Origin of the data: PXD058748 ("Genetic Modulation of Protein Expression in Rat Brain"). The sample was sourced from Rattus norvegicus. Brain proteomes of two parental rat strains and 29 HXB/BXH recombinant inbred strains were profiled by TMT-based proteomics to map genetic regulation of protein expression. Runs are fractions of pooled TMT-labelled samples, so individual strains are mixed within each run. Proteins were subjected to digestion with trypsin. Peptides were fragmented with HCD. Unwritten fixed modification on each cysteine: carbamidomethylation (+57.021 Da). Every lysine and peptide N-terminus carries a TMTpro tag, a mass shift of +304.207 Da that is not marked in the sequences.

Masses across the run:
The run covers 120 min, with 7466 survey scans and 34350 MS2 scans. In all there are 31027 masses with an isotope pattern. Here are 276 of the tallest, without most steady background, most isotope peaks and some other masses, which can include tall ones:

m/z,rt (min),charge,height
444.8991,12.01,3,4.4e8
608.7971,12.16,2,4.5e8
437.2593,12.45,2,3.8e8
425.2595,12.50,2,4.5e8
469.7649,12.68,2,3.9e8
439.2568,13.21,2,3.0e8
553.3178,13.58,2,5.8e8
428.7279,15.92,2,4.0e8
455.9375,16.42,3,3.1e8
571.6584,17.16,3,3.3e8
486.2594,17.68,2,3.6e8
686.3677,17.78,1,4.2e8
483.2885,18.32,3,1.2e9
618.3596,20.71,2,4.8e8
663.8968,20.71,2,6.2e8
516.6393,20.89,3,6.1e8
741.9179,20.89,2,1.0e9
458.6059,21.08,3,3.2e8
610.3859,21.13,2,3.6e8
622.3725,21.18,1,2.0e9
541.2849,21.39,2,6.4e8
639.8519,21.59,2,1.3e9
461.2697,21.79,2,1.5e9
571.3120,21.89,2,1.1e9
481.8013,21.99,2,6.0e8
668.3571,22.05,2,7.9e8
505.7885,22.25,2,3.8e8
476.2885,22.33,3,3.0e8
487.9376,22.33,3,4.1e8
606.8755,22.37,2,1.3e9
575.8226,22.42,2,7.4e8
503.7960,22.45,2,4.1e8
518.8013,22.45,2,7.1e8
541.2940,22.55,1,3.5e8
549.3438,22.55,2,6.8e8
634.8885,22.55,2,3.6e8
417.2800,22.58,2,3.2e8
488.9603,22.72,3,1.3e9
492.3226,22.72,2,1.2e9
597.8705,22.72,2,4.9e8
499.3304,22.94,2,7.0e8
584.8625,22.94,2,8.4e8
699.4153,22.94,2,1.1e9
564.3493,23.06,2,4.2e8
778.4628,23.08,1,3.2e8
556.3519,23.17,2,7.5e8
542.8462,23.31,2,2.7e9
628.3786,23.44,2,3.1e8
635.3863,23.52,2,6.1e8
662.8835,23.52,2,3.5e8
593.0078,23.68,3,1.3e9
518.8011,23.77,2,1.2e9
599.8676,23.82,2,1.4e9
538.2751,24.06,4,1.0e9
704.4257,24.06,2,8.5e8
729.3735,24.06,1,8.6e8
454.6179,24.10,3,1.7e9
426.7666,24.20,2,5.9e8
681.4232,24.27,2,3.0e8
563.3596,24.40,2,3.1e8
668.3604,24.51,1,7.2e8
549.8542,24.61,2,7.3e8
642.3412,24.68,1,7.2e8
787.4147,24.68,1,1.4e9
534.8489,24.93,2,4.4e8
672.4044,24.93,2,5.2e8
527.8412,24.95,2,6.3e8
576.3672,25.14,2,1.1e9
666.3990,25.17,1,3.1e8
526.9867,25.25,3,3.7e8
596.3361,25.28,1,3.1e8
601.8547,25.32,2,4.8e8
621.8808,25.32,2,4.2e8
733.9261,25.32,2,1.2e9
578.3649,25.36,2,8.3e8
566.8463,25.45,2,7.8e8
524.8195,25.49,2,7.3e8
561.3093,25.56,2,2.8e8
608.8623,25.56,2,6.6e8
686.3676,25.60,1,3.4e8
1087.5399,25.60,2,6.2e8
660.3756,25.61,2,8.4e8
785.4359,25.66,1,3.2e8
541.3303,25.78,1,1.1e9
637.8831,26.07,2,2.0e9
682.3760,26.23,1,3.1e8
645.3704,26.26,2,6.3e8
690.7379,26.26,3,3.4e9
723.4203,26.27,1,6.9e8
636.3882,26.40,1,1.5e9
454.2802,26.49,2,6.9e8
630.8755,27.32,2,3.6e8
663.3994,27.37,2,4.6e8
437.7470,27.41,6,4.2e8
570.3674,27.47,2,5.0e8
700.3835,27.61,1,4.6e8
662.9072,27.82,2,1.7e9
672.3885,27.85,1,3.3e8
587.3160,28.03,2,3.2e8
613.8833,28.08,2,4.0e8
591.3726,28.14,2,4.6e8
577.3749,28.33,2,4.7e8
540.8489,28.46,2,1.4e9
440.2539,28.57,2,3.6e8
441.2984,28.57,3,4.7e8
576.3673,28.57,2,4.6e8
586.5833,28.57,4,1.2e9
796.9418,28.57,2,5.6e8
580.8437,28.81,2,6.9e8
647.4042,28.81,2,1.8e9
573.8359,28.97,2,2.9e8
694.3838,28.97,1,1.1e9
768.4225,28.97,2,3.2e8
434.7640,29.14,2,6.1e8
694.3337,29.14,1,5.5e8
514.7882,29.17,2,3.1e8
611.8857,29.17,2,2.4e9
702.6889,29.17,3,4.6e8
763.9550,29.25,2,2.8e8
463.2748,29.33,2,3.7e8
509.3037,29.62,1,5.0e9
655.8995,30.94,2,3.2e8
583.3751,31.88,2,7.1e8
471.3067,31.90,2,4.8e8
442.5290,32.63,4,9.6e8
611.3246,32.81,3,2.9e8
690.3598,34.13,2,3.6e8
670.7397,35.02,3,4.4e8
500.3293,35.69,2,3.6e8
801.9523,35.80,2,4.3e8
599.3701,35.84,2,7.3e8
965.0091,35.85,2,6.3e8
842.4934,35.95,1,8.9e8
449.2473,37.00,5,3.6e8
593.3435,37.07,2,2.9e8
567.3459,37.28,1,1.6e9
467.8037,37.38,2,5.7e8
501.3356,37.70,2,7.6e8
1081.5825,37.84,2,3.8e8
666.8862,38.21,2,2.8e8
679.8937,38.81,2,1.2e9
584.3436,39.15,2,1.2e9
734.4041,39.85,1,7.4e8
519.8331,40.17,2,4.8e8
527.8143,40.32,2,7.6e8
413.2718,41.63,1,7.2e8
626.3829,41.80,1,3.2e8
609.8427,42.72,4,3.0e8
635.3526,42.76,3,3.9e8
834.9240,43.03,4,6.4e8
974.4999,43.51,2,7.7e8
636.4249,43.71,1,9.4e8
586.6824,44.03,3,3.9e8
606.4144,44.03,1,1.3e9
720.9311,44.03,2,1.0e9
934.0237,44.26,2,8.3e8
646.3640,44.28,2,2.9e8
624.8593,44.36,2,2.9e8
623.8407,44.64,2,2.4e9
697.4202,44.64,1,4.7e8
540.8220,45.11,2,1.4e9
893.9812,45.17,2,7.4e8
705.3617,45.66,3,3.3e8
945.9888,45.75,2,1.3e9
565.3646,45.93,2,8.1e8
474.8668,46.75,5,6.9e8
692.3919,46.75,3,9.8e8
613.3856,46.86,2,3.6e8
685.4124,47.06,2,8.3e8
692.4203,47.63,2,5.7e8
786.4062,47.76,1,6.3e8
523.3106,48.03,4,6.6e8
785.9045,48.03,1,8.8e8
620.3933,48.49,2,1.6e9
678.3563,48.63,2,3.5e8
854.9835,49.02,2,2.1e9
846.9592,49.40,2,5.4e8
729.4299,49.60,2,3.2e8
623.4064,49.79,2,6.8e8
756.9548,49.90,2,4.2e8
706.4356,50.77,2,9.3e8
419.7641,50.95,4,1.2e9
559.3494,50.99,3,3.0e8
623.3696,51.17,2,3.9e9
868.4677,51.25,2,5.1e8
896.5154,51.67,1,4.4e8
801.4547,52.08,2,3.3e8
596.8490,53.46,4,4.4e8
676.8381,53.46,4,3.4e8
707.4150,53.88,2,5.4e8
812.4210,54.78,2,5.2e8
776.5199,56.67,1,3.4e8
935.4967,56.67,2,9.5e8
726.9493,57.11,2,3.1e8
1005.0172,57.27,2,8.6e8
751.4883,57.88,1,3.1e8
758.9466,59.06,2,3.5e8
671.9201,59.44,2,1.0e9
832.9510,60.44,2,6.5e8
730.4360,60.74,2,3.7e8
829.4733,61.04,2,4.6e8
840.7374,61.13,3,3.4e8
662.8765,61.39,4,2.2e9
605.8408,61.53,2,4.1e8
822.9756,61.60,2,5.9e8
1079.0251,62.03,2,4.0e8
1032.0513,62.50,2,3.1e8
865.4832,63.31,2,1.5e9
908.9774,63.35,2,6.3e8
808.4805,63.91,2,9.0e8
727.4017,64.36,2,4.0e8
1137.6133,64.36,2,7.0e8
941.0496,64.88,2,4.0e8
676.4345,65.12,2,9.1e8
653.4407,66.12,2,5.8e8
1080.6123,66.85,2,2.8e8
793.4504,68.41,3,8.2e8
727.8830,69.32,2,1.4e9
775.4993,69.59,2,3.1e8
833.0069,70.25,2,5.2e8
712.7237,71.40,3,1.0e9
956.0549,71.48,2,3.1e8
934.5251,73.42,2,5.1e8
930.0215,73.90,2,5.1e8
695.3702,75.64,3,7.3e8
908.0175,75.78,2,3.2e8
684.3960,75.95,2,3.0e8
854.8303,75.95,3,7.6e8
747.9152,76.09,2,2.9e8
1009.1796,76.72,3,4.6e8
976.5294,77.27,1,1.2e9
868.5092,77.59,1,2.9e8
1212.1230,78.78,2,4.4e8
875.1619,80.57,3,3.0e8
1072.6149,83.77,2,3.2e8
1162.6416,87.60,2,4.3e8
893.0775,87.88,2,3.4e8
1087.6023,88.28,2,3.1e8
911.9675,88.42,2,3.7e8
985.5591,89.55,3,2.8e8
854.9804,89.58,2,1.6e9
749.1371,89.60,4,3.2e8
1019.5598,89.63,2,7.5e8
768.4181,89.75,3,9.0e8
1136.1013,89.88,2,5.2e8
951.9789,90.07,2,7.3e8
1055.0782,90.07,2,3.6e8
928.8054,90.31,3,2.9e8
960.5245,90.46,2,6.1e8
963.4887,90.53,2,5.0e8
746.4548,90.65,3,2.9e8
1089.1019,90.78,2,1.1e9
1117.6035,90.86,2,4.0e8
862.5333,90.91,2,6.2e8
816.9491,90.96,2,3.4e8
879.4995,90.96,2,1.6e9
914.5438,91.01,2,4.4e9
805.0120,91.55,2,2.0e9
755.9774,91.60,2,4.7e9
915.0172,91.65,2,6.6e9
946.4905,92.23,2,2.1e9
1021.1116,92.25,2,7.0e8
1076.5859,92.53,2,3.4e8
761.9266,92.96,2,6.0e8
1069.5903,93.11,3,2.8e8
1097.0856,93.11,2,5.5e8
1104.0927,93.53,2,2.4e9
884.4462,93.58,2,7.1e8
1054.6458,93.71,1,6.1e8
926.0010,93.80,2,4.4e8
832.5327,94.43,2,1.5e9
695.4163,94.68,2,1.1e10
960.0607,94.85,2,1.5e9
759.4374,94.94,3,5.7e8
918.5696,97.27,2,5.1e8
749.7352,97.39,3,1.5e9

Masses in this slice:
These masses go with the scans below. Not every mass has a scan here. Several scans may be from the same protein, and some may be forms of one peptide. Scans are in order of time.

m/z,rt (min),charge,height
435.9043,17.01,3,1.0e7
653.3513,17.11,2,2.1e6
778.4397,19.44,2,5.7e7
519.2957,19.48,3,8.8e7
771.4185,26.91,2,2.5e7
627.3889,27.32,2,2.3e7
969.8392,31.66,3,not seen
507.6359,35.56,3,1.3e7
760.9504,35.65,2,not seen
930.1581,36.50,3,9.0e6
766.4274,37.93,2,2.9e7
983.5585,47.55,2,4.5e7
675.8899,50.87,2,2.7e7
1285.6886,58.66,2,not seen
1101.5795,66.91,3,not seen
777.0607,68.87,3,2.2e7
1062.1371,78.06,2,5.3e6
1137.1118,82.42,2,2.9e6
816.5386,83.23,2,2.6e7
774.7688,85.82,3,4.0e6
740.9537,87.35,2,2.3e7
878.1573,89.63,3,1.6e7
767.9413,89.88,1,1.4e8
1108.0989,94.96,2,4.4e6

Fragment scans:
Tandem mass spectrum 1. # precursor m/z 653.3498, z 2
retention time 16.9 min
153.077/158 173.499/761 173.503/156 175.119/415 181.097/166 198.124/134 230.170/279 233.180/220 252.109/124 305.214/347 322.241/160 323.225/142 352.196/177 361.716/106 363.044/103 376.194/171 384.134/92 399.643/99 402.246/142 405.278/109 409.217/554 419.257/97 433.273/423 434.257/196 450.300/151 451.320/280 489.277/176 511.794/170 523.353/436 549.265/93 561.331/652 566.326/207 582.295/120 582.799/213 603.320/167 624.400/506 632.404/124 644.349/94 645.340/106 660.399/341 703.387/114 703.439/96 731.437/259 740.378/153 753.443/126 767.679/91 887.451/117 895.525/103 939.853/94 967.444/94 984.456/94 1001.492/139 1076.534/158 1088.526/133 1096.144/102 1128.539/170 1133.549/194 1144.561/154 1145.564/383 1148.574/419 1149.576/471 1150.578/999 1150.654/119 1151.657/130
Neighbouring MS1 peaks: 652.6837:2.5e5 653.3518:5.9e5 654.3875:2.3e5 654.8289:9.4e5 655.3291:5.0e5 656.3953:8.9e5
Peptide candidates: {"NFHNISNR": "confident, 98%"}
Protein: Guanylate cyclase soluble subunit alpha-2 (Gucy1a2, Q9WVI4)
Fragment matches:
175.119  y(1)
305.214  tag ion
376.194  y(3)
409.217  b(4)²⁺
419.257  b(1)
489.277  y(4)
566.326  b(2)
603.320  y(5)
644.349  parent-H2O²⁺
703.387  b(3)
740.378  y(6)
887.451  y(7)

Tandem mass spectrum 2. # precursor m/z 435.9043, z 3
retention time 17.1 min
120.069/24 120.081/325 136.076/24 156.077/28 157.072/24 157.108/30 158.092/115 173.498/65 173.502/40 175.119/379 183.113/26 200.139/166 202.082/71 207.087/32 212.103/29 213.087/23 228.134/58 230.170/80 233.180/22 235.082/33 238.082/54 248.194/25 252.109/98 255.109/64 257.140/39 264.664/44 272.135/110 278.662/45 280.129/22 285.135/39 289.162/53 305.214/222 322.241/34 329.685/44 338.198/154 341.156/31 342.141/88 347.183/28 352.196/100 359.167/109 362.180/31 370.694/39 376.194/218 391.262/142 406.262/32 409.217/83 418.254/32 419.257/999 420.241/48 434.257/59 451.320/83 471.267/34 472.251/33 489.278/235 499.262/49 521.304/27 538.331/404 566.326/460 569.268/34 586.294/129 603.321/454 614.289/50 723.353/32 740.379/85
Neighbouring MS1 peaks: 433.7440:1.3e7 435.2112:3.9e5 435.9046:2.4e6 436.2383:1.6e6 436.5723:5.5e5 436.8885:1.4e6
The same neutral mass as scan 1, in a different charge state and at about the same time. The peaks in common include scan 1's b(1), b(2), b(4)²⁺, y(1), y(3), y(4), y(5) and y(6).
Peptide candidates: {"NFHNISNR": "confident, 99%"}
Protein: Guanylate cyclase soluble subunit alpha-2 (Gucy1a2, Q9WVI4)
Fragment matches:
120.081  imm. F
157.108  y(1)-H2O
158.092  y(1)-NH3
175.119  y(1)
200.139  NI-CO internal
202.082  SN internal
228.134  NI internal
252.109  HN internal
257.140  FH-CO internal
272.135  y(2)-NH3
285.135  FH internal
289.162  y(2)
305.214  tag ion
352.196  b(3)²⁺
359.167  y(3)-NH3
362.180  y(6)-NH3²⁺
370.694  y(6)²⁺
376.194  y(3)
391.262  a(1)
409.217  b(4)²⁺
419.257  b(1)
471.267  y(4)-H2O
472.251  y(4)-NH3
489.278  y(4)
538.331  a(2)
566.326  b(2)
586.294  y(5)-NH3
603.321  y(5)
723.353  y(6)-NH3
740.379  y(6)

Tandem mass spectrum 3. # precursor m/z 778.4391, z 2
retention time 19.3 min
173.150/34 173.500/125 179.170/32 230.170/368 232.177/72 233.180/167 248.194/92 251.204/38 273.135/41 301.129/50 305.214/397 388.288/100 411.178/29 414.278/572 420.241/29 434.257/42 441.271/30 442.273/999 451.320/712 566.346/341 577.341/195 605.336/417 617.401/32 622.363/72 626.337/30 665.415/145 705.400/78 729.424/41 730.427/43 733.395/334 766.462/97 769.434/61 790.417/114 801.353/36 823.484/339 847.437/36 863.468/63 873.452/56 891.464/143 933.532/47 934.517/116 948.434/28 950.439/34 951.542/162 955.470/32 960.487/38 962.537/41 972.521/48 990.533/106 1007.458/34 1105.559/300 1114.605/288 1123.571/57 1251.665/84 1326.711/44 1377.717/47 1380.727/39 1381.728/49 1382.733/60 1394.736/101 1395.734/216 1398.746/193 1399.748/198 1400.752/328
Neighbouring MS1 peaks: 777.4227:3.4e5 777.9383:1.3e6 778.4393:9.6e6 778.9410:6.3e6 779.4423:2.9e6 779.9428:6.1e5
Peptide candidates: {"HYQGTVDK": "confident, 99%"}
Protein: Syntaxin-binding protein 1 (Stxbp1, P61765)
Fragment matches:
305.214  tag ion
414.278  a(1)
442.273  b(1)
451.320  y(1)
566.346  y(2)
577.341  a(2)
605.336  b(2)
665.415  y(3)
705.400  a(3)
733.395  b(3)
766.462  y(4)
769.434  parent-H2O²⁺
790.417  b(4)
823.484  y(5)
863.468  a(5)
873.452  b(5)-H2O
891.464  b(5)
933.532  y(6)-H2O
934.517  y(6)-NH3
951.542  y(6)
962.537  a(6)
972.521  b(6)-H2O
990.533  b(6)
1105.559  b(7)
1114.605  y(7)

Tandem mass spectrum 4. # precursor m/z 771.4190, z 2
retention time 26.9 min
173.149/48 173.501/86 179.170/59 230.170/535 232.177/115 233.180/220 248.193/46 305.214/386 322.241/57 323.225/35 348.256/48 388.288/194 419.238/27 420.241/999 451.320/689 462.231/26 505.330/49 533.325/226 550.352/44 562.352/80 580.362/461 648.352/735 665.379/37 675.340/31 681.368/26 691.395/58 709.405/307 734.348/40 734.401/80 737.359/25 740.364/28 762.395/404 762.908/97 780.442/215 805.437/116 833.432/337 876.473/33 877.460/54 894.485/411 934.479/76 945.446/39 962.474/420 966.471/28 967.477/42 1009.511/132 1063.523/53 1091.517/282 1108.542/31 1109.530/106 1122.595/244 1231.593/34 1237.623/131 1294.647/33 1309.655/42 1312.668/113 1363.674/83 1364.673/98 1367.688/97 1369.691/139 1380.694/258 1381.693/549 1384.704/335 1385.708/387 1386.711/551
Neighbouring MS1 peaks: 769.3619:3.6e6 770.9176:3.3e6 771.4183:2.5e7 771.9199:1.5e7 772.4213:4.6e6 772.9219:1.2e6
Peptide candidates: {"DLDNAEEK": "confident, 99%"}
Protein: RAB GTPase activating protein 1 (Rabgap1, D3ZX42)
Fragment matches:
305.214  tag ion
420.241  b(1)
451.320  y(1)
505.330  a(2)
533.325  b(2)
562.352  y(2)-H2O
580.362  y(2)
648.352  b(3)
691.395  y(3)-H2O
709.405  y(3)
734.401  a(4)
762.395  b(4)
762.908  parent-NH3²⁺
780.442  y(4)
805.437  a(5)
833.432  b(5)
876.473  y(5)-H2O
877.460  y(5)-NH3
894.485  y(5)
934.479  a(6)
945.446  b(6)-NH3
962.474  b(6)
1009.511  y(6)
1063.523  a(7)
1091.517  b(7)
1122.595  y(7)

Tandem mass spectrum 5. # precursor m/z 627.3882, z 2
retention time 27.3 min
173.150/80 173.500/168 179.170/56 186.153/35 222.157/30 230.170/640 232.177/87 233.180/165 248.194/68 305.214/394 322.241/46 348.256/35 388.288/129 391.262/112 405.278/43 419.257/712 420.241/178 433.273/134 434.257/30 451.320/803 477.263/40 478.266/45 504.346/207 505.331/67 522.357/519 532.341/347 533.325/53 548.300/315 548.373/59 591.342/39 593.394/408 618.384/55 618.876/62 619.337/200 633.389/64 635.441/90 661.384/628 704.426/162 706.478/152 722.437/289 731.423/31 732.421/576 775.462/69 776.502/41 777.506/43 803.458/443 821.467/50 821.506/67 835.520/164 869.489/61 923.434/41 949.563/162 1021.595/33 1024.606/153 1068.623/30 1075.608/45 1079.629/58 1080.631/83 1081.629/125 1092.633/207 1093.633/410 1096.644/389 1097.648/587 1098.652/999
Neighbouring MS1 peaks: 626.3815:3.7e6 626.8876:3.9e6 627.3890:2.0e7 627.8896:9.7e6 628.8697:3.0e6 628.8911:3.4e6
Peptide candidates: {"GAVEAAK": "likely, 75%"}
Protein: Carboxypeptidase Q (Cpq, Q6IRK9), if the peptide is right
Fragment matches:
305.214  tag ion
405.278  a(2)
433.273  b(2)
451.320  y(1)
504.346  a(3)
505.331  y(2)-NH3
522.357  y(2)
532.341  b(3)
593.394  y(3)
618.384  parent-H2O²⁺
618.876  parent-NH3²⁺
633.389  a(4)
661.384  b(4)
704.426  y(4)-H2O
722.437  y(4)
732.421  b(5)
775.462  a(6)
803.458  b(6)
821.506  y(5)

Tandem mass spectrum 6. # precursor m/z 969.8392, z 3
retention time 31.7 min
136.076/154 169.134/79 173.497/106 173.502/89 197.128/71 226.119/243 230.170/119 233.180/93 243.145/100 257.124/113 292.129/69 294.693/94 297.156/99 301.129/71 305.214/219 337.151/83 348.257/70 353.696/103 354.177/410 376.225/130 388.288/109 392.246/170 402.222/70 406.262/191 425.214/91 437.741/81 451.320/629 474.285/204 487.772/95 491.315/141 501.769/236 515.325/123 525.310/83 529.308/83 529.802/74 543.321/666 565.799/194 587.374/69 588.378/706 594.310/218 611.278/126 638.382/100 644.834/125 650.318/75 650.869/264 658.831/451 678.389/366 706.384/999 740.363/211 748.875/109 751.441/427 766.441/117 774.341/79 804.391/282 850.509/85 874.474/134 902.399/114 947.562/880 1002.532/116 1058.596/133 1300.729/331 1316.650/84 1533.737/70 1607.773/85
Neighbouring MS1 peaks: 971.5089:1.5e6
Peptide candidates: {"THYPAQQGEYQPQQPVYHK": "confident, 99%"}
Protein: BAG family molecular chaperone regulator 3 (Bag3, A6IA08)
Fragment matches:
136.076  imm. Y
169.134  PV-CO internal
197.128  PV internal
226.119  QP internal
257.124  QQ internal
292.129  YQ internal
294.693  y(2)²⁺
297.156  PAQ internal
301.129  HY internal
305.214  tag ion
353.696  b(3)²⁺
354.177  QPQ internal
376.225  y(3)²⁺
402.222  b(4)²⁺
406.262  b(1)
425.214  PAQQ internal
437.741  b(5)²⁺
451.320  y(1)
474.285  y(5)²⁺
501.769  b(6)²⁺
515.325  a(2)
525.310  b(2)-H2O
529.802  y(6)-NH3²⁺
543.321  b(2)
565.799  b(7)²⁺
588.378  y(2)
594.310  b(8)²⁺
611.278  PAQQGE internal
650.318  b(9)-NH3²⁺
650.869  y(8)²⁺
658.831  b(9)²⁺
678.389  a(3)
706.384  b(3)
740.363  b(10)²⁺
751.441  y(3)
804.391  b(11)²⁺
850.509  y(4)
874.474  b(5)
947.562  y(5)
1002.532  b(6)
1058.596  y(6)-NH3
1300.729  y(8)
1316.650  b(9)
1607.773  b(11)

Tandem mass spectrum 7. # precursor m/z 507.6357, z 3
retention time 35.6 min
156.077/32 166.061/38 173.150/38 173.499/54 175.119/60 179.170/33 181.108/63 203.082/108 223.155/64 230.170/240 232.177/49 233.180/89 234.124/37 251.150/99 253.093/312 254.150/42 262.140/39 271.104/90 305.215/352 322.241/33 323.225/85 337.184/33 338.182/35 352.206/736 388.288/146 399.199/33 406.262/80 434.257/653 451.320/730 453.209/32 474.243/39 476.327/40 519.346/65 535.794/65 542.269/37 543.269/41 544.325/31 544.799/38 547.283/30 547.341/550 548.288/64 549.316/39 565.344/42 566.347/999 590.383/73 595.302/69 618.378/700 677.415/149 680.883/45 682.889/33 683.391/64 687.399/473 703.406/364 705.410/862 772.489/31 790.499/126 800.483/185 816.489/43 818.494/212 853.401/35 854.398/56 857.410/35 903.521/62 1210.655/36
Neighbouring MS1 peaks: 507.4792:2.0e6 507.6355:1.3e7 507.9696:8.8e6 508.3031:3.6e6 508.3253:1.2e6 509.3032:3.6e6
Peptide candidates: {"ELASLHDK": "confident, 99%"}
Protein: Syntaxin 16 (Stx16, D3Z9R7)
Fragment matches:
223.155  LH-CO internal
251.150  LH internal
253.093  HD internal
305.215  tag ion
338.182  SLH internal
352.206  y(3)²⁺
406.262  a(1)
434.257  b(1)
451.320  y(1)
453.209  SLHD internal
519.346  a(2)
535.794  b(7)²⁺
544.325  y(7)²⁺
547.341  b(2)
549.316  y(2)-NH3
566.347  y(2)
590.383  a(3)
618.378  b(3)
677.415  a(4)
687.399  b(4)-H2O
703.406  y(3)
705.410  b(4)
790.499  a(5)
800.483  b(5)-H2O
816.489  y(4)
818.494  b(5)
903.521  y(5)

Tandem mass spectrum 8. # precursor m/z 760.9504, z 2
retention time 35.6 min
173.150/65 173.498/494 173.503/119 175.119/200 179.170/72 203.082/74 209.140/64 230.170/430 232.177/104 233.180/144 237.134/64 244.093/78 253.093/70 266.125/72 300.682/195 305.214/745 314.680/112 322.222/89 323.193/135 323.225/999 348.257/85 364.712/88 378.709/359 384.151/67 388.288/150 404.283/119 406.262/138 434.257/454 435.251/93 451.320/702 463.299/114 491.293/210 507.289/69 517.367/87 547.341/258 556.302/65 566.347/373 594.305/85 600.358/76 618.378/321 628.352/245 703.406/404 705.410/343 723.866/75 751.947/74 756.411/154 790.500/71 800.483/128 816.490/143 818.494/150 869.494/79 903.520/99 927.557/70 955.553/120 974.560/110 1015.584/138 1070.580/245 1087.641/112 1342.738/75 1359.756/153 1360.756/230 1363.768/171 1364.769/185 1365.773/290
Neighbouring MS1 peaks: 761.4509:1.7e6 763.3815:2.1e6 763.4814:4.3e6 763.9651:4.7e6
The same neutral mass as scan 7, at another charge and at about the same time. Shared peaks include that scan's b(3), b(4), b(5), y(1), y(2), y(3), y(4) and y(5).
Peptide candidates: {"ELASLHDK": "confident, 99%"}
Protein: Syntaxin 16 (Stx16, D3Z9R7)
Fragment matches:
305.214  tag ion
406.262  a(1)
434.257  b(1)
451.320  y(1)
547.341  b(2)
566.347  y(2)
618.378  b(3)
703.406  y(3)
705.410  b(4)
751.947  parent-H2O²⁺
790.500  a(5)
800.483  b(5)-H2O
816.490  y(4)
818.494  b(5)
903.520  y(5)
927.557  a(6)
955.553  b(6)
974.560  y(6)
1070.580  b(7)
1087.641  y(7)

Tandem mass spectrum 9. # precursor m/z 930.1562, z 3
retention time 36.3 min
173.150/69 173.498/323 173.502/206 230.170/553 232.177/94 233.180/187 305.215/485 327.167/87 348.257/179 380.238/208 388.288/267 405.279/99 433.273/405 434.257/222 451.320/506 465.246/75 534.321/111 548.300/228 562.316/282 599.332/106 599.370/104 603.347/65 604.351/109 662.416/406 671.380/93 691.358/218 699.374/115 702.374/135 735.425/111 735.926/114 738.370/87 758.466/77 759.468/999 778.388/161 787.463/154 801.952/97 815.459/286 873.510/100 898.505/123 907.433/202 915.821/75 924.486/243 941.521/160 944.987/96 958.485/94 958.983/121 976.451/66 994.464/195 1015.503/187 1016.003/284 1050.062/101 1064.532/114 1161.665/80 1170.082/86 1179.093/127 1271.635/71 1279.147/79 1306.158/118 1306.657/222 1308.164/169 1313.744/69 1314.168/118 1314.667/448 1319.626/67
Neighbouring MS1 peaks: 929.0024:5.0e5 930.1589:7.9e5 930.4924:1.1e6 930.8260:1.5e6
Peptide candidates: {"QEESESPVERPLTENPPNK": "confident, 99%"}
Protein: SRSF protein kinase 1 (Srpk1, A0A9K3Y6Q8)
Fragment matches:
305.215  tag ion
380.238  y(4)²⁺
405.279  a(1)
433.273  b(1)
451.320  y(1)
534.321  a(2)
562.316  b(2)
662.416  y(3)
691.358  b(3)
735.425  y(10)²⁺
735.926  y(10)²⁺ isotope
738.370  b(10)²⁺
759.468  y(4)
778.388  b(4)
873.510  y(5)
907.433  b(5)
924.486  parent-NH3³⁺
941.521  y(14)²⁺
958.485  b(14)²⁺
958.983  b(14)²⁺ isotope
976.451  b(6)-H2O
994.464  b(6)
1015.503  b(15)²⁺
1016.003  b(15)²⁺ isotope
1170.082  y(18)-NH3²⁺
1313.744  y(9)
1319.626  b(9)

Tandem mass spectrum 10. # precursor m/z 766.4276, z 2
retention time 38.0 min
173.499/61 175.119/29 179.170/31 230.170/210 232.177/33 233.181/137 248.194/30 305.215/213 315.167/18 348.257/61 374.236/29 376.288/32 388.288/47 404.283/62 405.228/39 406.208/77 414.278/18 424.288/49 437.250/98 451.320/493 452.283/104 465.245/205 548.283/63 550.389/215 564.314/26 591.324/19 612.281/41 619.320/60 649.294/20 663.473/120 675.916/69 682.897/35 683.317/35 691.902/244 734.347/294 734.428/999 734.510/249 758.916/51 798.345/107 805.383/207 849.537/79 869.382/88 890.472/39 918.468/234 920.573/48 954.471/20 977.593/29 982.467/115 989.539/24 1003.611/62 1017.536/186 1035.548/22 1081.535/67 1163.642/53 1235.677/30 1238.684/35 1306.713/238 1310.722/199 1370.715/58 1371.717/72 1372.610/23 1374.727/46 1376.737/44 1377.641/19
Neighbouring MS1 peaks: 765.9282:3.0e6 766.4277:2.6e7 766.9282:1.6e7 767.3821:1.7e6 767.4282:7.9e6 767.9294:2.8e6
Peptide candidates: {"CM[+15.9949]ADALVK": "confident, 99%"}
Protein: MICOS complex subunit Mic10 (Micos10, B2RYW8)
Fragment matches:
305.215  tag ion
437.250  a(1)
451.320  y(1)
465.245  b(1)
548.283  b(2)-CH4SO
550.389  y(2)
612.281  b(2)
619.320  b(3)-CH4SO
663.473  y(3)
683.317  b(3)
734.347  b(4)-CH4SO
734.428  parent-CH4SO²⁺
734.510  y(4)
798.345  b(4)
805.383  b(5)-CH4SO
849.537  y(5)
869.382  b(5)
918.468  b(6)-CH4SO
920.573  y(6)
954.471  a(6)
982.467  b(6)
1003.611  y(7)-CH4SO
1017.536  b(7)-CH4SO
1081.535  b(7)

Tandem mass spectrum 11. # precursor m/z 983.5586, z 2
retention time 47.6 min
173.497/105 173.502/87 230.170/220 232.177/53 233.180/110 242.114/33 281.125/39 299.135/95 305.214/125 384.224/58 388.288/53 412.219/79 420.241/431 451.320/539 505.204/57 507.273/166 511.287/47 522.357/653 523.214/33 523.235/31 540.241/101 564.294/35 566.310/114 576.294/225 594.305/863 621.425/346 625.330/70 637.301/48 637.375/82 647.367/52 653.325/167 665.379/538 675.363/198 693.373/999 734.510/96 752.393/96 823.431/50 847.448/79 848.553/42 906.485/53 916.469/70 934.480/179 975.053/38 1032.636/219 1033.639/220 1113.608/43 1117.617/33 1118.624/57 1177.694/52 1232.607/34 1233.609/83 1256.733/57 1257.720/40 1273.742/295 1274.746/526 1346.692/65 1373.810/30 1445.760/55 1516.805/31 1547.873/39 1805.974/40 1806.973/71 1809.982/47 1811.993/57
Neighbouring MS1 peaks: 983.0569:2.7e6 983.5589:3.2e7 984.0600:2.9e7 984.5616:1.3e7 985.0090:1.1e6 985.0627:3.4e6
Peptide candidates: {"DSSVPGSPSNIVAK": "confident, 99%"}
Protein: Dematin actin binding protein (Dmtn, A0A8I6AT61)
Fragment matches:
242.114  PGS internal
281.125  PSN-H2O internal
299.135  PSN internal
305.214  tag ion
412.219  PSNI internal
420.241  b(1)
451.320  y(1)
507.273  b(2)
511.287  PSNIV internal
522.357  y(2)
540.241  PGSPSN internal
566.310  a(3)
576.294  b(3)-H2O
594.305  b(3)
621.425  y(3)
637.375  y(10)²⁺
665.379  a(4)
675.363  b(4)-H2O
693.373  b(4)
734.510  y(4)
847.448  b(6)
848.553  y(5)
906.485  a(7)
916.469  b(7)-H2O
934.480  b(7)
975.053  parent-NH3²⁺
1032.636  y(7)
1033.639  y(7) isotope
1232.607  b(10)
1273.742  y(10)

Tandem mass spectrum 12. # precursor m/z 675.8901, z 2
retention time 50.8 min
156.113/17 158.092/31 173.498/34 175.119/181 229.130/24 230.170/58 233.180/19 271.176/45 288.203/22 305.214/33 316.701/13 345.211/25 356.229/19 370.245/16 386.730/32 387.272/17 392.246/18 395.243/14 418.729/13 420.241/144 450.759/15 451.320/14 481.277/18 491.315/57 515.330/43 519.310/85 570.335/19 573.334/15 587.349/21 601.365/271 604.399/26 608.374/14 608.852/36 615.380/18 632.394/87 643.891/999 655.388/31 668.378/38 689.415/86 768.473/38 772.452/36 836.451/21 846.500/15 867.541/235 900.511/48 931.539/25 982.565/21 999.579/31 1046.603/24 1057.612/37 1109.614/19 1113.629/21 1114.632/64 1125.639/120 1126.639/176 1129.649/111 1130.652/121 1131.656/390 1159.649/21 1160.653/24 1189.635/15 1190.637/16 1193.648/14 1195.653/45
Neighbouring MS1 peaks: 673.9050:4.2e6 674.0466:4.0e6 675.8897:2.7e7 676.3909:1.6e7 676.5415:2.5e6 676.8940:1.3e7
Peptide candidates: {"DVLGM[+15.9949]QVLR": "confident, 99%"}
Protein: Glyoxalase domain-containing protein 4 (Glod4, Q5I0D1)
Fragment matches:
158.092  y(1)-NH3
175.119  y(1)
271.176  y(2)-NH3
288.203  y(2)
305.214  tag ion
370.245  y(3)-NH3
387.272  y(3)
392.246  a(1)
420.241  b(1)
491.315  a(2)
515.330  y(4)
519.310  b(2)
604.399  a(3)
632.394  b(3)
643.891  parent-CH4SO²⁺
655.388  y(6)-CH4SO
689.415  b(4)
768.473  y(7)-CH4SO
772.452  b(5)-CH4SO
836.451  b(5)
867.541  y(8)-CH4SO
900.511  b(6)-CH4SO
931.539  y(8)
999.579  b(7)-CH4SO

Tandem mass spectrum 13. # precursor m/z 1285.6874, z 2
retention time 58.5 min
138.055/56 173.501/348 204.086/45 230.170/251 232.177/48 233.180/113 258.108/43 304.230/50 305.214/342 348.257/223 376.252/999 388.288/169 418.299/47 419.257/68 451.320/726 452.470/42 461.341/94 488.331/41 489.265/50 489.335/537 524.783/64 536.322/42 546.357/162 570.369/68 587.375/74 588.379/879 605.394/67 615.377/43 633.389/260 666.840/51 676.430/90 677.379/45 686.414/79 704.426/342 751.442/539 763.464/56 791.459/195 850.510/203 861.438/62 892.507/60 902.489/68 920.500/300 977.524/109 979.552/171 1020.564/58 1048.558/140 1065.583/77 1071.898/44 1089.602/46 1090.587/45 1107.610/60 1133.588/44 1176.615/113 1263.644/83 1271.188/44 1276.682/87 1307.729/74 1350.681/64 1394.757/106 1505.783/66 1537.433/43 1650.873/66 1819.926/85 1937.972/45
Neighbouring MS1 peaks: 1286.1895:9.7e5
Peptide candidates: {"AIGSASEGAQSSLQEVYHK": "confident, 99%"}
Protein: Proteasome subunit alpha type-5 (Psma5, P34064)
Fragment matches:
258.108  QE internal
305.214  tag ion
348.257  a(1)
376.252  b(1)
451.320  y(1)
461.341  a(2)
489.335  b(2)
546.357  b(3)
570.369  y(2)-H2O
588.379  y(2)
605.394  a(4)
615.377  b(4)-H2O
633.389  b(4)
676.430  a(5)
686.414  b(5)-H2O
704.426  b(5)
751.442  y(3)
763.464  a(6)
791.459  b(6)
850.510  y(4)
892.507  a(7)
902.489  b(7)-H2O
920.500  b(7)
977.524  b(8)
979.552  y(5)
1020.564  a(9)
1048.558  b(9)
1089.602  y(6)-H2O
1090.587  y(6)-NH3
1107.610  y(6)
1176.615  b(10)
1263.644  b(11)
1276.682  parent-H2O²⁺
1307.729  y(8)
1350.681  b(12)
1394.757  y(9)
1505.783  y(10)-NH3
1650.873  y(12)
1819.926  b(16)
1937.972  y(15)

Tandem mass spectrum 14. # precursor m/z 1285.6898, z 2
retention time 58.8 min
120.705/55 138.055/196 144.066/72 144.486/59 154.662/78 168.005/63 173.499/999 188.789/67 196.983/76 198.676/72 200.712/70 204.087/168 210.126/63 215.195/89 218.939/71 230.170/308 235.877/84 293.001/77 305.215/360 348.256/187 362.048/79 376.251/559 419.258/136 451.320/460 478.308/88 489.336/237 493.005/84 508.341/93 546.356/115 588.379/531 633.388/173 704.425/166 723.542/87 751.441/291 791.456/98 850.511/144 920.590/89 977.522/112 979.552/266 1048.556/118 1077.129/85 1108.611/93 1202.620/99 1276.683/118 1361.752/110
Same precursor as scan 13 and at about the same time. Shared peaks include that scan's b(6), b(8), b(9), y(1), y(2), y(3), y(4) and y(5).
Peptide candidates: {"AIGSASEGAQSSLQEVYHK": "confident, 99%"}
Protein: Proteasome subunit alpha type-5 (Psma5, P34064)
Fragment matches:
305.215  tag ion
348.256  a(1)
376.251  b(1)
451.320  y(1)
489.336  b(2)
546.356  b(3)
588.379  y(2)
633.388  b(4)
704.425  b(5)
751.441  y(3)
791.456  b(6)
850.511  y(4)
977.522  b(8)
979.552  y(5)
1048.556  b(9)
1276.683  parent-H2O²⁺

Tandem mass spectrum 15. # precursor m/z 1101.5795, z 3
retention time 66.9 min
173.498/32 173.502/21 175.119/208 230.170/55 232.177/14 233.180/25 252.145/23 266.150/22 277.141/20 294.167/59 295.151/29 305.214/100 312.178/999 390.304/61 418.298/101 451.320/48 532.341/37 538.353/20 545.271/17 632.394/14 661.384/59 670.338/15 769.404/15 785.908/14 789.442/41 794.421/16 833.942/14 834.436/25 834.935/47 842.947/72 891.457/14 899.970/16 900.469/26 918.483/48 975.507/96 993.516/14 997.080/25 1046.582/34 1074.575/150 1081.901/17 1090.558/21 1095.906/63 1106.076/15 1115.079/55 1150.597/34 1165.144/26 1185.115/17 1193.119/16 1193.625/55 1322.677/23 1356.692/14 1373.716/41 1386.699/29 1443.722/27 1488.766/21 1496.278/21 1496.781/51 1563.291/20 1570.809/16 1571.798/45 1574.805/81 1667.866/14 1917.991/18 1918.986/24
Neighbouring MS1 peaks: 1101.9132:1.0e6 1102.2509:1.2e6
Peptide candidates: {"LNEQEGVPSVFNPPPSRPLQVNTADHR": "confident, 99%"}
Protein: Fas associated factor family member 2 (Faf2, A0A0G2JTA0)
Fragment matches:
175.119  y(1)
294.167  y(2)-H2O
295.151  y(2)-NH3
305.214  tag ion
312.178  y(2)
390.304  a(1)
418.298  b(1)
532.341  b(2)
545.271  PSVFN internal
661.384  b(3)
785.908  y(14)-NH3²⁺
789.442  b(4)
794.421  y(14)²⁺
833.942  y(15)-H2O²⁺
834.436  y(15)-NH3²⁺
834.935  y(15)-NH3²⁺ isotope
842.947  y(15)²⁺
891.457  y(16)-NH3²⁺
899.970  y(16)²⁺
900.469  b(5)-H2O
918.483  b(5)
975.507  b(6)
1046.582  a(7)
1074.575  b(7)
1095.906  parent-NH3³⁺
1106.076  y(20)-H2O²⁺
1115.079  y(20)²⁺
1150.597  y(10)
1193.119  y(22)²⁺
1496.278  b(25)²⁺
1496.781  b(25)²⁺ isotope
1570.809  y(14)-NH3
1667.866  y(15)-NH3

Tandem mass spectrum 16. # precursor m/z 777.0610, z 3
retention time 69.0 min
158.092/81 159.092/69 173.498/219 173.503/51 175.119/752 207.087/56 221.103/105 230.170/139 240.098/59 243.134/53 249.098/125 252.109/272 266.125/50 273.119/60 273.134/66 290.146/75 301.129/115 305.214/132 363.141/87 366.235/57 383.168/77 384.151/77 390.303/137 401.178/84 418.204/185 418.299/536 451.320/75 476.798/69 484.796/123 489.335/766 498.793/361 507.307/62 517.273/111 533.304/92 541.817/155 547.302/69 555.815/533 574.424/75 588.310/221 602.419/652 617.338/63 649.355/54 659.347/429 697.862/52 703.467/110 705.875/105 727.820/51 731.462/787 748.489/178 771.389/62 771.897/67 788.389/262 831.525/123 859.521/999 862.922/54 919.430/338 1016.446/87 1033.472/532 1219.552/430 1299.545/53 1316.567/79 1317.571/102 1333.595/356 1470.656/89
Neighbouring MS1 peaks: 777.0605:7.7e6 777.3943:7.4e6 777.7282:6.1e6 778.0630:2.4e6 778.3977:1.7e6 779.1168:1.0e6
Peptide candidates: {"LALEQHNWNMEAAVQDR": "confident, 99%"}
Protein: Fas associated factor family member 2 (Faf2, A0A0G2JTA0)
Fragment matches:
158.092  y(1)-NH3
159.092  imm. W
175.119  y(1)
243.134  LE internal
252.109  HN internal
266.125  QH internal
273.119  y(2)-NH3
273.134  NW-CO internal
290.146  y(2)
301.129  NW internal
305.214  tag ion
390.303  a(1)
401.178  y(3)-NH3
418.204  y(3)
418.299  b(1)
489.335  b(2)
498.793  b(6)²⁺
517.273  y(4)
547.302  b(7)-NH3²⁺
555.815  b(7)²⁺
574.424  a(3)
588.310  y(5)
602.419  b(3)
659.347  y(6)
703.467  a(4)
705.875  b(9)²⁺
731.462  b(4)
771.389  b(10)²⁺
771.897  b(10)²⁺ isotope
788.389  y(7)
831.525  a(5)
859.521  b(5)
862.922  b(12)-NH3²⁺
919.430  y(8)
1016.446  y(9)-NH3
1033.472  y(9)
1219.552  y(10)
1316.567  y(11)-NH3
1317.571  y(11)-NH3 isotope
1333.595  y(11)
1470.656  y(12)

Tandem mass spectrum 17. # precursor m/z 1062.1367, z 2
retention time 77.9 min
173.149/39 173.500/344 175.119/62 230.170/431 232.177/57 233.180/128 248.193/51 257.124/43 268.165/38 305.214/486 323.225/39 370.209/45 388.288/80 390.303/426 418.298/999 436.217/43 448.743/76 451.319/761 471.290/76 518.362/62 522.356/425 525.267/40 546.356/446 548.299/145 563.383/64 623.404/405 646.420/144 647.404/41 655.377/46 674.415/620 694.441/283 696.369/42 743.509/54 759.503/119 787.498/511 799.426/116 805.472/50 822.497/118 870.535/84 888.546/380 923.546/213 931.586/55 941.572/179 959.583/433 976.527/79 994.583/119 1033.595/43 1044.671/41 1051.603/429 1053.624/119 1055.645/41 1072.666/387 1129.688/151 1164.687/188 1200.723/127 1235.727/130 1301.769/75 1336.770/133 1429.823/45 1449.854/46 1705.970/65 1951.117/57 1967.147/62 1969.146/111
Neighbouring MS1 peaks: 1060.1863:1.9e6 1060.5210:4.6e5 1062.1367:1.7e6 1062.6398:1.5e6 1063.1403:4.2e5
Peptide candidates: {"IQQLTALGATQATAK": "confident, 99%"}
Protein: Prefoldin subunit 5 (Pfdn5, B5DFN4)
Fragment matches:
257.124  QQ internal
305.214  tag ion
370.209  QQL internal
390.303  a(1)
418.298  b(1)
451.319  y(1)
518.362  a(2)
522.356  y(2)
546.356  b(2)
623.404  y(3)
646.420  a(3)
674.415  b(3)
694.441  y(4)
759.503  a(4)
787.498  b(4)
805.472  y(5)-NH3
822.497  y(5)
870.535  b(5)-H2O
888.546  b(5)
923.546  y(6)
931.586  a(6)
941.572  b(6)-H2O
959.583  b(6)
994.583  y(7)
1033.595  y(8)-H2O
1044.671  a(7)
1051.603  y(8)
1053.624  parent-NH3²⁺
1055.645  b(7)-NH3
1072.666  b(7)
1129.688  b(8)
1164.687  y(9)
1200.723  b(9)
1235.727  y(10)
1301.769  b(10)
1336.770  y(11)
1429.823  b(11)
1449.854  y(12)
1705.970  y(14)

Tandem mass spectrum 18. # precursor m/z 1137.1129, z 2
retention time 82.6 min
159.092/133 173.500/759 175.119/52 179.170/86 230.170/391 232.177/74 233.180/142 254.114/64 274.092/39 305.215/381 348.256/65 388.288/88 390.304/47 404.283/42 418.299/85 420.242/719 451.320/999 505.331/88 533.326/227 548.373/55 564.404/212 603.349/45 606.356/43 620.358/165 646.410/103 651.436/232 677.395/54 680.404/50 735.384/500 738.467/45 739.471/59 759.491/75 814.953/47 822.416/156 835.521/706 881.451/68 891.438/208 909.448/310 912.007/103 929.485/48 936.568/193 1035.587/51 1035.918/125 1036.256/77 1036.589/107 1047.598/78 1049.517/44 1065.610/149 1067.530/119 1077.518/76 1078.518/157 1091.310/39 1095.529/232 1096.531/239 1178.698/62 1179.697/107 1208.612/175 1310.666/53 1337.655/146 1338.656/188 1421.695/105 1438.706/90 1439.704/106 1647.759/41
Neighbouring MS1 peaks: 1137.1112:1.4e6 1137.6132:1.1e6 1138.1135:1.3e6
Peptide candidates: {"DLSDSSWIETPSSIK": "confident, 99%"}
Protein: T-box brain transcription factor 1 (Tbr1, D4A6N8)
Fragment matches:
159.092  imm. W
305.215  tag ion
420.242  b(1)
451.320  y(1)
505.331  a(2)
533.326  b(2)
564.404  y(2)
620.358  b(3)
651.436  y(3)
735.384  b(4)
738.467  y(4)
822.416  b(5)
835.521  y(5)
881.451  a(6)
891.438  b(6)-H2O
909.448  b(6)
936.568  y(6)
1047.598  y(7)-H2O
1065.610  y(7)
1067.530  a(7)
1077.518  b(7)-H2O
1095.529  b(7)
1096.531  b(7) isotope
1178.698  y(8)
1208.612  b(8)
1337.655  b(9)
1338.656  b(9) isotope
1438.706  b(10)
1439.704  b(10) isotope

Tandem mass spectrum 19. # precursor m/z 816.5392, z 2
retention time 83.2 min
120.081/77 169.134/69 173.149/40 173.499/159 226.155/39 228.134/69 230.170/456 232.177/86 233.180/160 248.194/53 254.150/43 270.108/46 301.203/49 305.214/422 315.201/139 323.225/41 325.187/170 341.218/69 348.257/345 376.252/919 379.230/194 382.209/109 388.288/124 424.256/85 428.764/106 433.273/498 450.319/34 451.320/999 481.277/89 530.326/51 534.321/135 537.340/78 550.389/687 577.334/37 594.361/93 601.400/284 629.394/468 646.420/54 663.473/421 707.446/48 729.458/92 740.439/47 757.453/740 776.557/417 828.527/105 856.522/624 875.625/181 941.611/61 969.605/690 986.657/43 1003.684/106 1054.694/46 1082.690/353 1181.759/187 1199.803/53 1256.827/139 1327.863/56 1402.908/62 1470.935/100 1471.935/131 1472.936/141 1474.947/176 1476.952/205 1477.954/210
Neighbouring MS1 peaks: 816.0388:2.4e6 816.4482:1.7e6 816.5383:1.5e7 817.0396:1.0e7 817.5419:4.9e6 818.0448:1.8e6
Peptide candidates: {"AGPVQVLIVK": "confident, 99%"}
Protein: Atlastin-1 (Atl1, Q6PST4)
Fragment matches:
228.134  VQ internal
254.150  GPV internal
305.214  tag ion
325.187  PVQ internal
341.218  QVL internal
348.257  a(1)
376.252  b(1)
382.209  GPVQ internal
424.256  PVQV internal
433.273  b(2)
451.320  y(1)
530.326  b(3)
537.340  PVQVL internal
550.389  y(2)
601.400  a(4)
629.394  b(4)
663.473  y(3)
729.458  a(5)
757.453  b(5)
776.557  y(4)
828.527  a(6)
856.522  b(6)
875.625  y(5)
941.611  a(7)
969.605  b(7)
986.657  y(6)-NH3
1003.684  y(6)
1054.694  a(8)
1082.690  b(8)
1181.759  b(9)
1199.803  y(8)
1256.827  y(9)

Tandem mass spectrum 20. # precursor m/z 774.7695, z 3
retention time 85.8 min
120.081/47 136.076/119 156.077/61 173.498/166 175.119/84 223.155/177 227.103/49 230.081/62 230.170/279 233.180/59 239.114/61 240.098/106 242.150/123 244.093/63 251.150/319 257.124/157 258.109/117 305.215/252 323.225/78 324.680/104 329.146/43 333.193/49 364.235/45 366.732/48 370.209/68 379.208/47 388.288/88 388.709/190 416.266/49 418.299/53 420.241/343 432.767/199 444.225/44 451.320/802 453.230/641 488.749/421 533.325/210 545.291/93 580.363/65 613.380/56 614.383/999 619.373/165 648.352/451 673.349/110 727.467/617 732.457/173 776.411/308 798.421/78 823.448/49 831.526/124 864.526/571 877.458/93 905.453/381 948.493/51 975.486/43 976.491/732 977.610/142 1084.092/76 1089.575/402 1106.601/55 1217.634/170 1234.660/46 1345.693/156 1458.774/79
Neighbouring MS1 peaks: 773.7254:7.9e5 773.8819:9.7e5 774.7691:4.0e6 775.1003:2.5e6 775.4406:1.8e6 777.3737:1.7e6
Peptide candidates: {"DIDQEALQQIHLYK": "confident, 99%"}
Protein: RIKEN cDNA 2700097009 gene like (2700097O09Rikl, D4A3D3)
Fragment matches:
136.076  imm. Y
223.155  IH-CO internal
240.098  QE-H2O internal
242.150  LQ internal
244.093  DQ internal
251.150  IH internal
257.124  QQ internal
258.109  QE internal
305.215  tag ion
329.146  QEA internal
364.235  y(3)²⁺
370.209  LQQ internal
379.208  QIH internal
420.241  b(1)
432.767  y(4)²⁺
451.320  y(1)
533.325  b(2)
614.383  y(2)
648.352  b(3)
727.467  y(3)
776.411  b(4)
798.421  b(11)²⁺
864.526  y(4)
877.458  a(5)
905.453  b(5)
948.493  a(6)
976.491  b(6)
977.610  y(5)
1089.575  b(7)
1217.634  b(8)
1345.693  b(9)
1458.774  b(10)
Apparently also in the isolation window: GVSAIVYM[+15.9949]VDAADQEK [z=3] - y(2) 580.363, b(4) 619.373, b(5) 732.457, y(4) 823.448, b(6) 831.526

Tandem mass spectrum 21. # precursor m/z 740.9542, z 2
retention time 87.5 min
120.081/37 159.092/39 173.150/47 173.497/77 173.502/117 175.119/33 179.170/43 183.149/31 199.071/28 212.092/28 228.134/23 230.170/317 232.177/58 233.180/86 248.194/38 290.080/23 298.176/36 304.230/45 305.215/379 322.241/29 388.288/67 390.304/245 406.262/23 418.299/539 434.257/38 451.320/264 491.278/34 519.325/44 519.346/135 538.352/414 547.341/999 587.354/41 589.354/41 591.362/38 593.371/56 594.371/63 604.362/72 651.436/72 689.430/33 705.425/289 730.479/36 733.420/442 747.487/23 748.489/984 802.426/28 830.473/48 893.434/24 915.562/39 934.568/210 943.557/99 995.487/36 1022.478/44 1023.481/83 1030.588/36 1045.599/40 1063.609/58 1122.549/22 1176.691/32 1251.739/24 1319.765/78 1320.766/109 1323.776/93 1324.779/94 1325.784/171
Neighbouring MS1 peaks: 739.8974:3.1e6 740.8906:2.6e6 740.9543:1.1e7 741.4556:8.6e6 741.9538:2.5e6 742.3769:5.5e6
Peptide candidates: {"LEWPLSK": "confident, 99%"}
Protein: Glyoxalase domain-containing protein 4 (Glod4, Q5I0D1)
Fragment matches:
159.092  imm. W
298.176  PLS internal
305.215  tag ion
390.304  a(1)
418.299  b(1)
451.320  y(1)
519.346  a(2)
538.352  y(2)
547.341  b(2)
651.436  y(3)
705.425  a(3)
730.479  y(4)-H2O
733.420  b(3)
748.489  y(4)
830.473  b(4)
915.562  a(5)
934.568  y(5)
943.557  b(5)
1030.588  b(6)
1045.599  y(6)-H2O
1063.609  y(6)

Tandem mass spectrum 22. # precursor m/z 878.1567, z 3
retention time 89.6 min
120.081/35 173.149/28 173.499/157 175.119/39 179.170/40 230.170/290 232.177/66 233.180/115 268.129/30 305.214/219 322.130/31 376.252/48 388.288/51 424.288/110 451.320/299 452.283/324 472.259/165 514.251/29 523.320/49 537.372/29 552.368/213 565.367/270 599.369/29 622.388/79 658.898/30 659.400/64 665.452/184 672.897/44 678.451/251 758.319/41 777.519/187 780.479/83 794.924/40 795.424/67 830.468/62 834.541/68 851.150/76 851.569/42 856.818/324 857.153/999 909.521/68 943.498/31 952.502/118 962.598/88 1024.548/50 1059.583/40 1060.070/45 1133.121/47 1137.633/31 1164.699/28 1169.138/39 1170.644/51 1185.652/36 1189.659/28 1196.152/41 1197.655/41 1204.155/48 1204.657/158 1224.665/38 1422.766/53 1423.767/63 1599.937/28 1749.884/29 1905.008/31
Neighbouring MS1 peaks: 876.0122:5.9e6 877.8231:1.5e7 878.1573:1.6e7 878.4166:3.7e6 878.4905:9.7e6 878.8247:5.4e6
Peptide candidates: {"FLLVGQTM[+15.9949]PTSLDEDLTK": "probable, 90%"}
Protein: ubiquitinyl hydrolase 1 (Usp24, A0A8I6A2B7)
Fragment matches:
120.081  imm. F
305.214  tag ion
424.288  a(1)
451.320  y(1)
452.283  b(1)
514.251  PTSLD internal
537.372  a(2)
552.368  y(2)
565.367  b(2)
665.452  y(3)
678.451  b(3)
777.519  b(4)
780.479  y(4)
834.541  b(5)
856.818  parent-CH4SO³⁺
909.521  y(5)
962.598  b(6)
1024.548  y(6)
1137.633  y(7)
1224.665  y(8)
1422.766  y(10)
1423.767  y(10) isotope

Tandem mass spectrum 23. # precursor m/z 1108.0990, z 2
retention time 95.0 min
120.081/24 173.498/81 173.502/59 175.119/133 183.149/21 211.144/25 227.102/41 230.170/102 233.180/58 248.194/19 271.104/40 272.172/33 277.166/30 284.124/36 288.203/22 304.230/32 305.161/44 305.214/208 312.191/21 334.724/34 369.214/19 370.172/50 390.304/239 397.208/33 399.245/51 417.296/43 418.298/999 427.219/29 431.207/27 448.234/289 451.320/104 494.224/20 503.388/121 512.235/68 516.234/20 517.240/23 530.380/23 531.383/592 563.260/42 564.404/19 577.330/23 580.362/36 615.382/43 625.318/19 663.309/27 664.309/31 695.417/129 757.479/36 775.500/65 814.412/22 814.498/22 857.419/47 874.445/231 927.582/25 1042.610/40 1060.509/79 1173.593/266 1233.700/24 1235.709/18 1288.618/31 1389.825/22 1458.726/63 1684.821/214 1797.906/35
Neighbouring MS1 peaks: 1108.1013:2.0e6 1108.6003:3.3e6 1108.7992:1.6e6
Peptide candidates: {"LIPEGIDIGEPLTDCLR": "confident, 99%"}
Protein: E3 ubiquitin-protein ligase HERC2 (Herc2, A0A0G2JUC9)
Fragment matches:
175.119  y(1)
183.149  IP-CO internal
211.144  IP internal
227.102  PE internal
284.124  PEG internal
288.203  y(2)
305.214  tag ion
312.191  PLT internal
390.304  a(1)
397.208  IPEG internal
418.298  b(1)
427.219  PLTD internal
431.207  y(3)-NH3
448.234  y(3)
503.388  a(2)
512.235  PEGID internal
531.383  b(2)
563.260  y(4)
625.318  PEGIDI internal
664.309  y(5)
757.479  b(4)
814.498  b(5)
857.419  y(7)-NH3
874.445  y(7)
927.582  b(6)
1042.610  b(7)
1060.509  y(9)
1173.593  y(10)
1288.618  y(11)
1458.726  y(13)
1684.821  y(15)
1797.906  y(16)

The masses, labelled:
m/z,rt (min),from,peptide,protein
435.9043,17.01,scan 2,NFHNISNR,Gucy1a2
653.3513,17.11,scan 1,NFHNISNR,Gucy1a2
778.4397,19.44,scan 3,HYQGTVDK,Stxbp1
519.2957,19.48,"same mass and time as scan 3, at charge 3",HYQGTVDK,Stxbp1
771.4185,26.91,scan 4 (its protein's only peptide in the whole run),DLDNAEEK,Rabgap1 (rests on one peptide)
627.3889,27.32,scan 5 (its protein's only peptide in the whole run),GAVEAAK (uncertain),"Cpq, if the peptide is right (rests on one peptide)"
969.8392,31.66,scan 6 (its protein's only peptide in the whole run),THYPAQQGEYQPQQPVYHK,Bag3 (rests on one peptide)
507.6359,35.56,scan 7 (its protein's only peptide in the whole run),ELASLHDK,Stx16 (rests on one peptide)
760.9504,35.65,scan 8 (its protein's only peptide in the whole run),ELASLHDK,Stx16 (rests on one peptide)
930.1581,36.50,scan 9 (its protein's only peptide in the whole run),QEESESPVERPLTENPPNK,Srpk1 (rests on one peptide)
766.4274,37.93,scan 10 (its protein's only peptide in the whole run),CM[+15.9949]ADALVK,Micos10 (rests on one peptide)
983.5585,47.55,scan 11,DSSVPGSPSNIVAK,Dmtn
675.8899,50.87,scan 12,DVLGM[+15.9949]QVLR,Glod4
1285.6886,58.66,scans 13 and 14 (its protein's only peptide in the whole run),AIGSASEGAQSSLQEVYHK,Psma5 (rests on one peptide)
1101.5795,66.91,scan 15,LNEQEGVPSVFNPPPSRPLQVNTADHR,Faf2
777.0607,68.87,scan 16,LALEQHNWNMEAAVQDR,Faf2
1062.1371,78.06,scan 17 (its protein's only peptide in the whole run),IQQLTALGATQATAK,Pfdn5 (rests on one peptide)
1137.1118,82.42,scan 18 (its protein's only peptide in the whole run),DLSDSSWIETPSSIK,Tbr1 (rests on one peptide)
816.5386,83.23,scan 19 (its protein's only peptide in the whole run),AGPVQVLIVK,Atl1 (rests on one peptide)
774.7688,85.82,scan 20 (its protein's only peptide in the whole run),DIDQEALQQIHLYK,RIKEN cDNA 2700097009 gene like (D4A3D3) (rests on one peptide)
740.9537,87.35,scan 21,LEWPLSK,Glod4
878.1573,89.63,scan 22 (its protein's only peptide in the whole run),FLLVGQTM[+15.9949]PTSLDEDLTK,Usp24 (rests on one peptide)
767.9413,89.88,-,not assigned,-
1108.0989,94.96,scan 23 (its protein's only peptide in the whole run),LIPEGIDIGEPLTDCLR,Herc2 (rests on one peptide)

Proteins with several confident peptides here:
- Scans 12 and 21: 2 peptides of Glyoxalase domain-containing protein 4 (Glod4, Q5I0D1). These scans cover residues 25-33 and 103-109 of its 298 residues.
- Scans 15 and 16: 2 peptides of Fas associated factor family member 2 (Faf2, A0A0G2JTA0). These scans cover residues 34-77 of its 445 residues.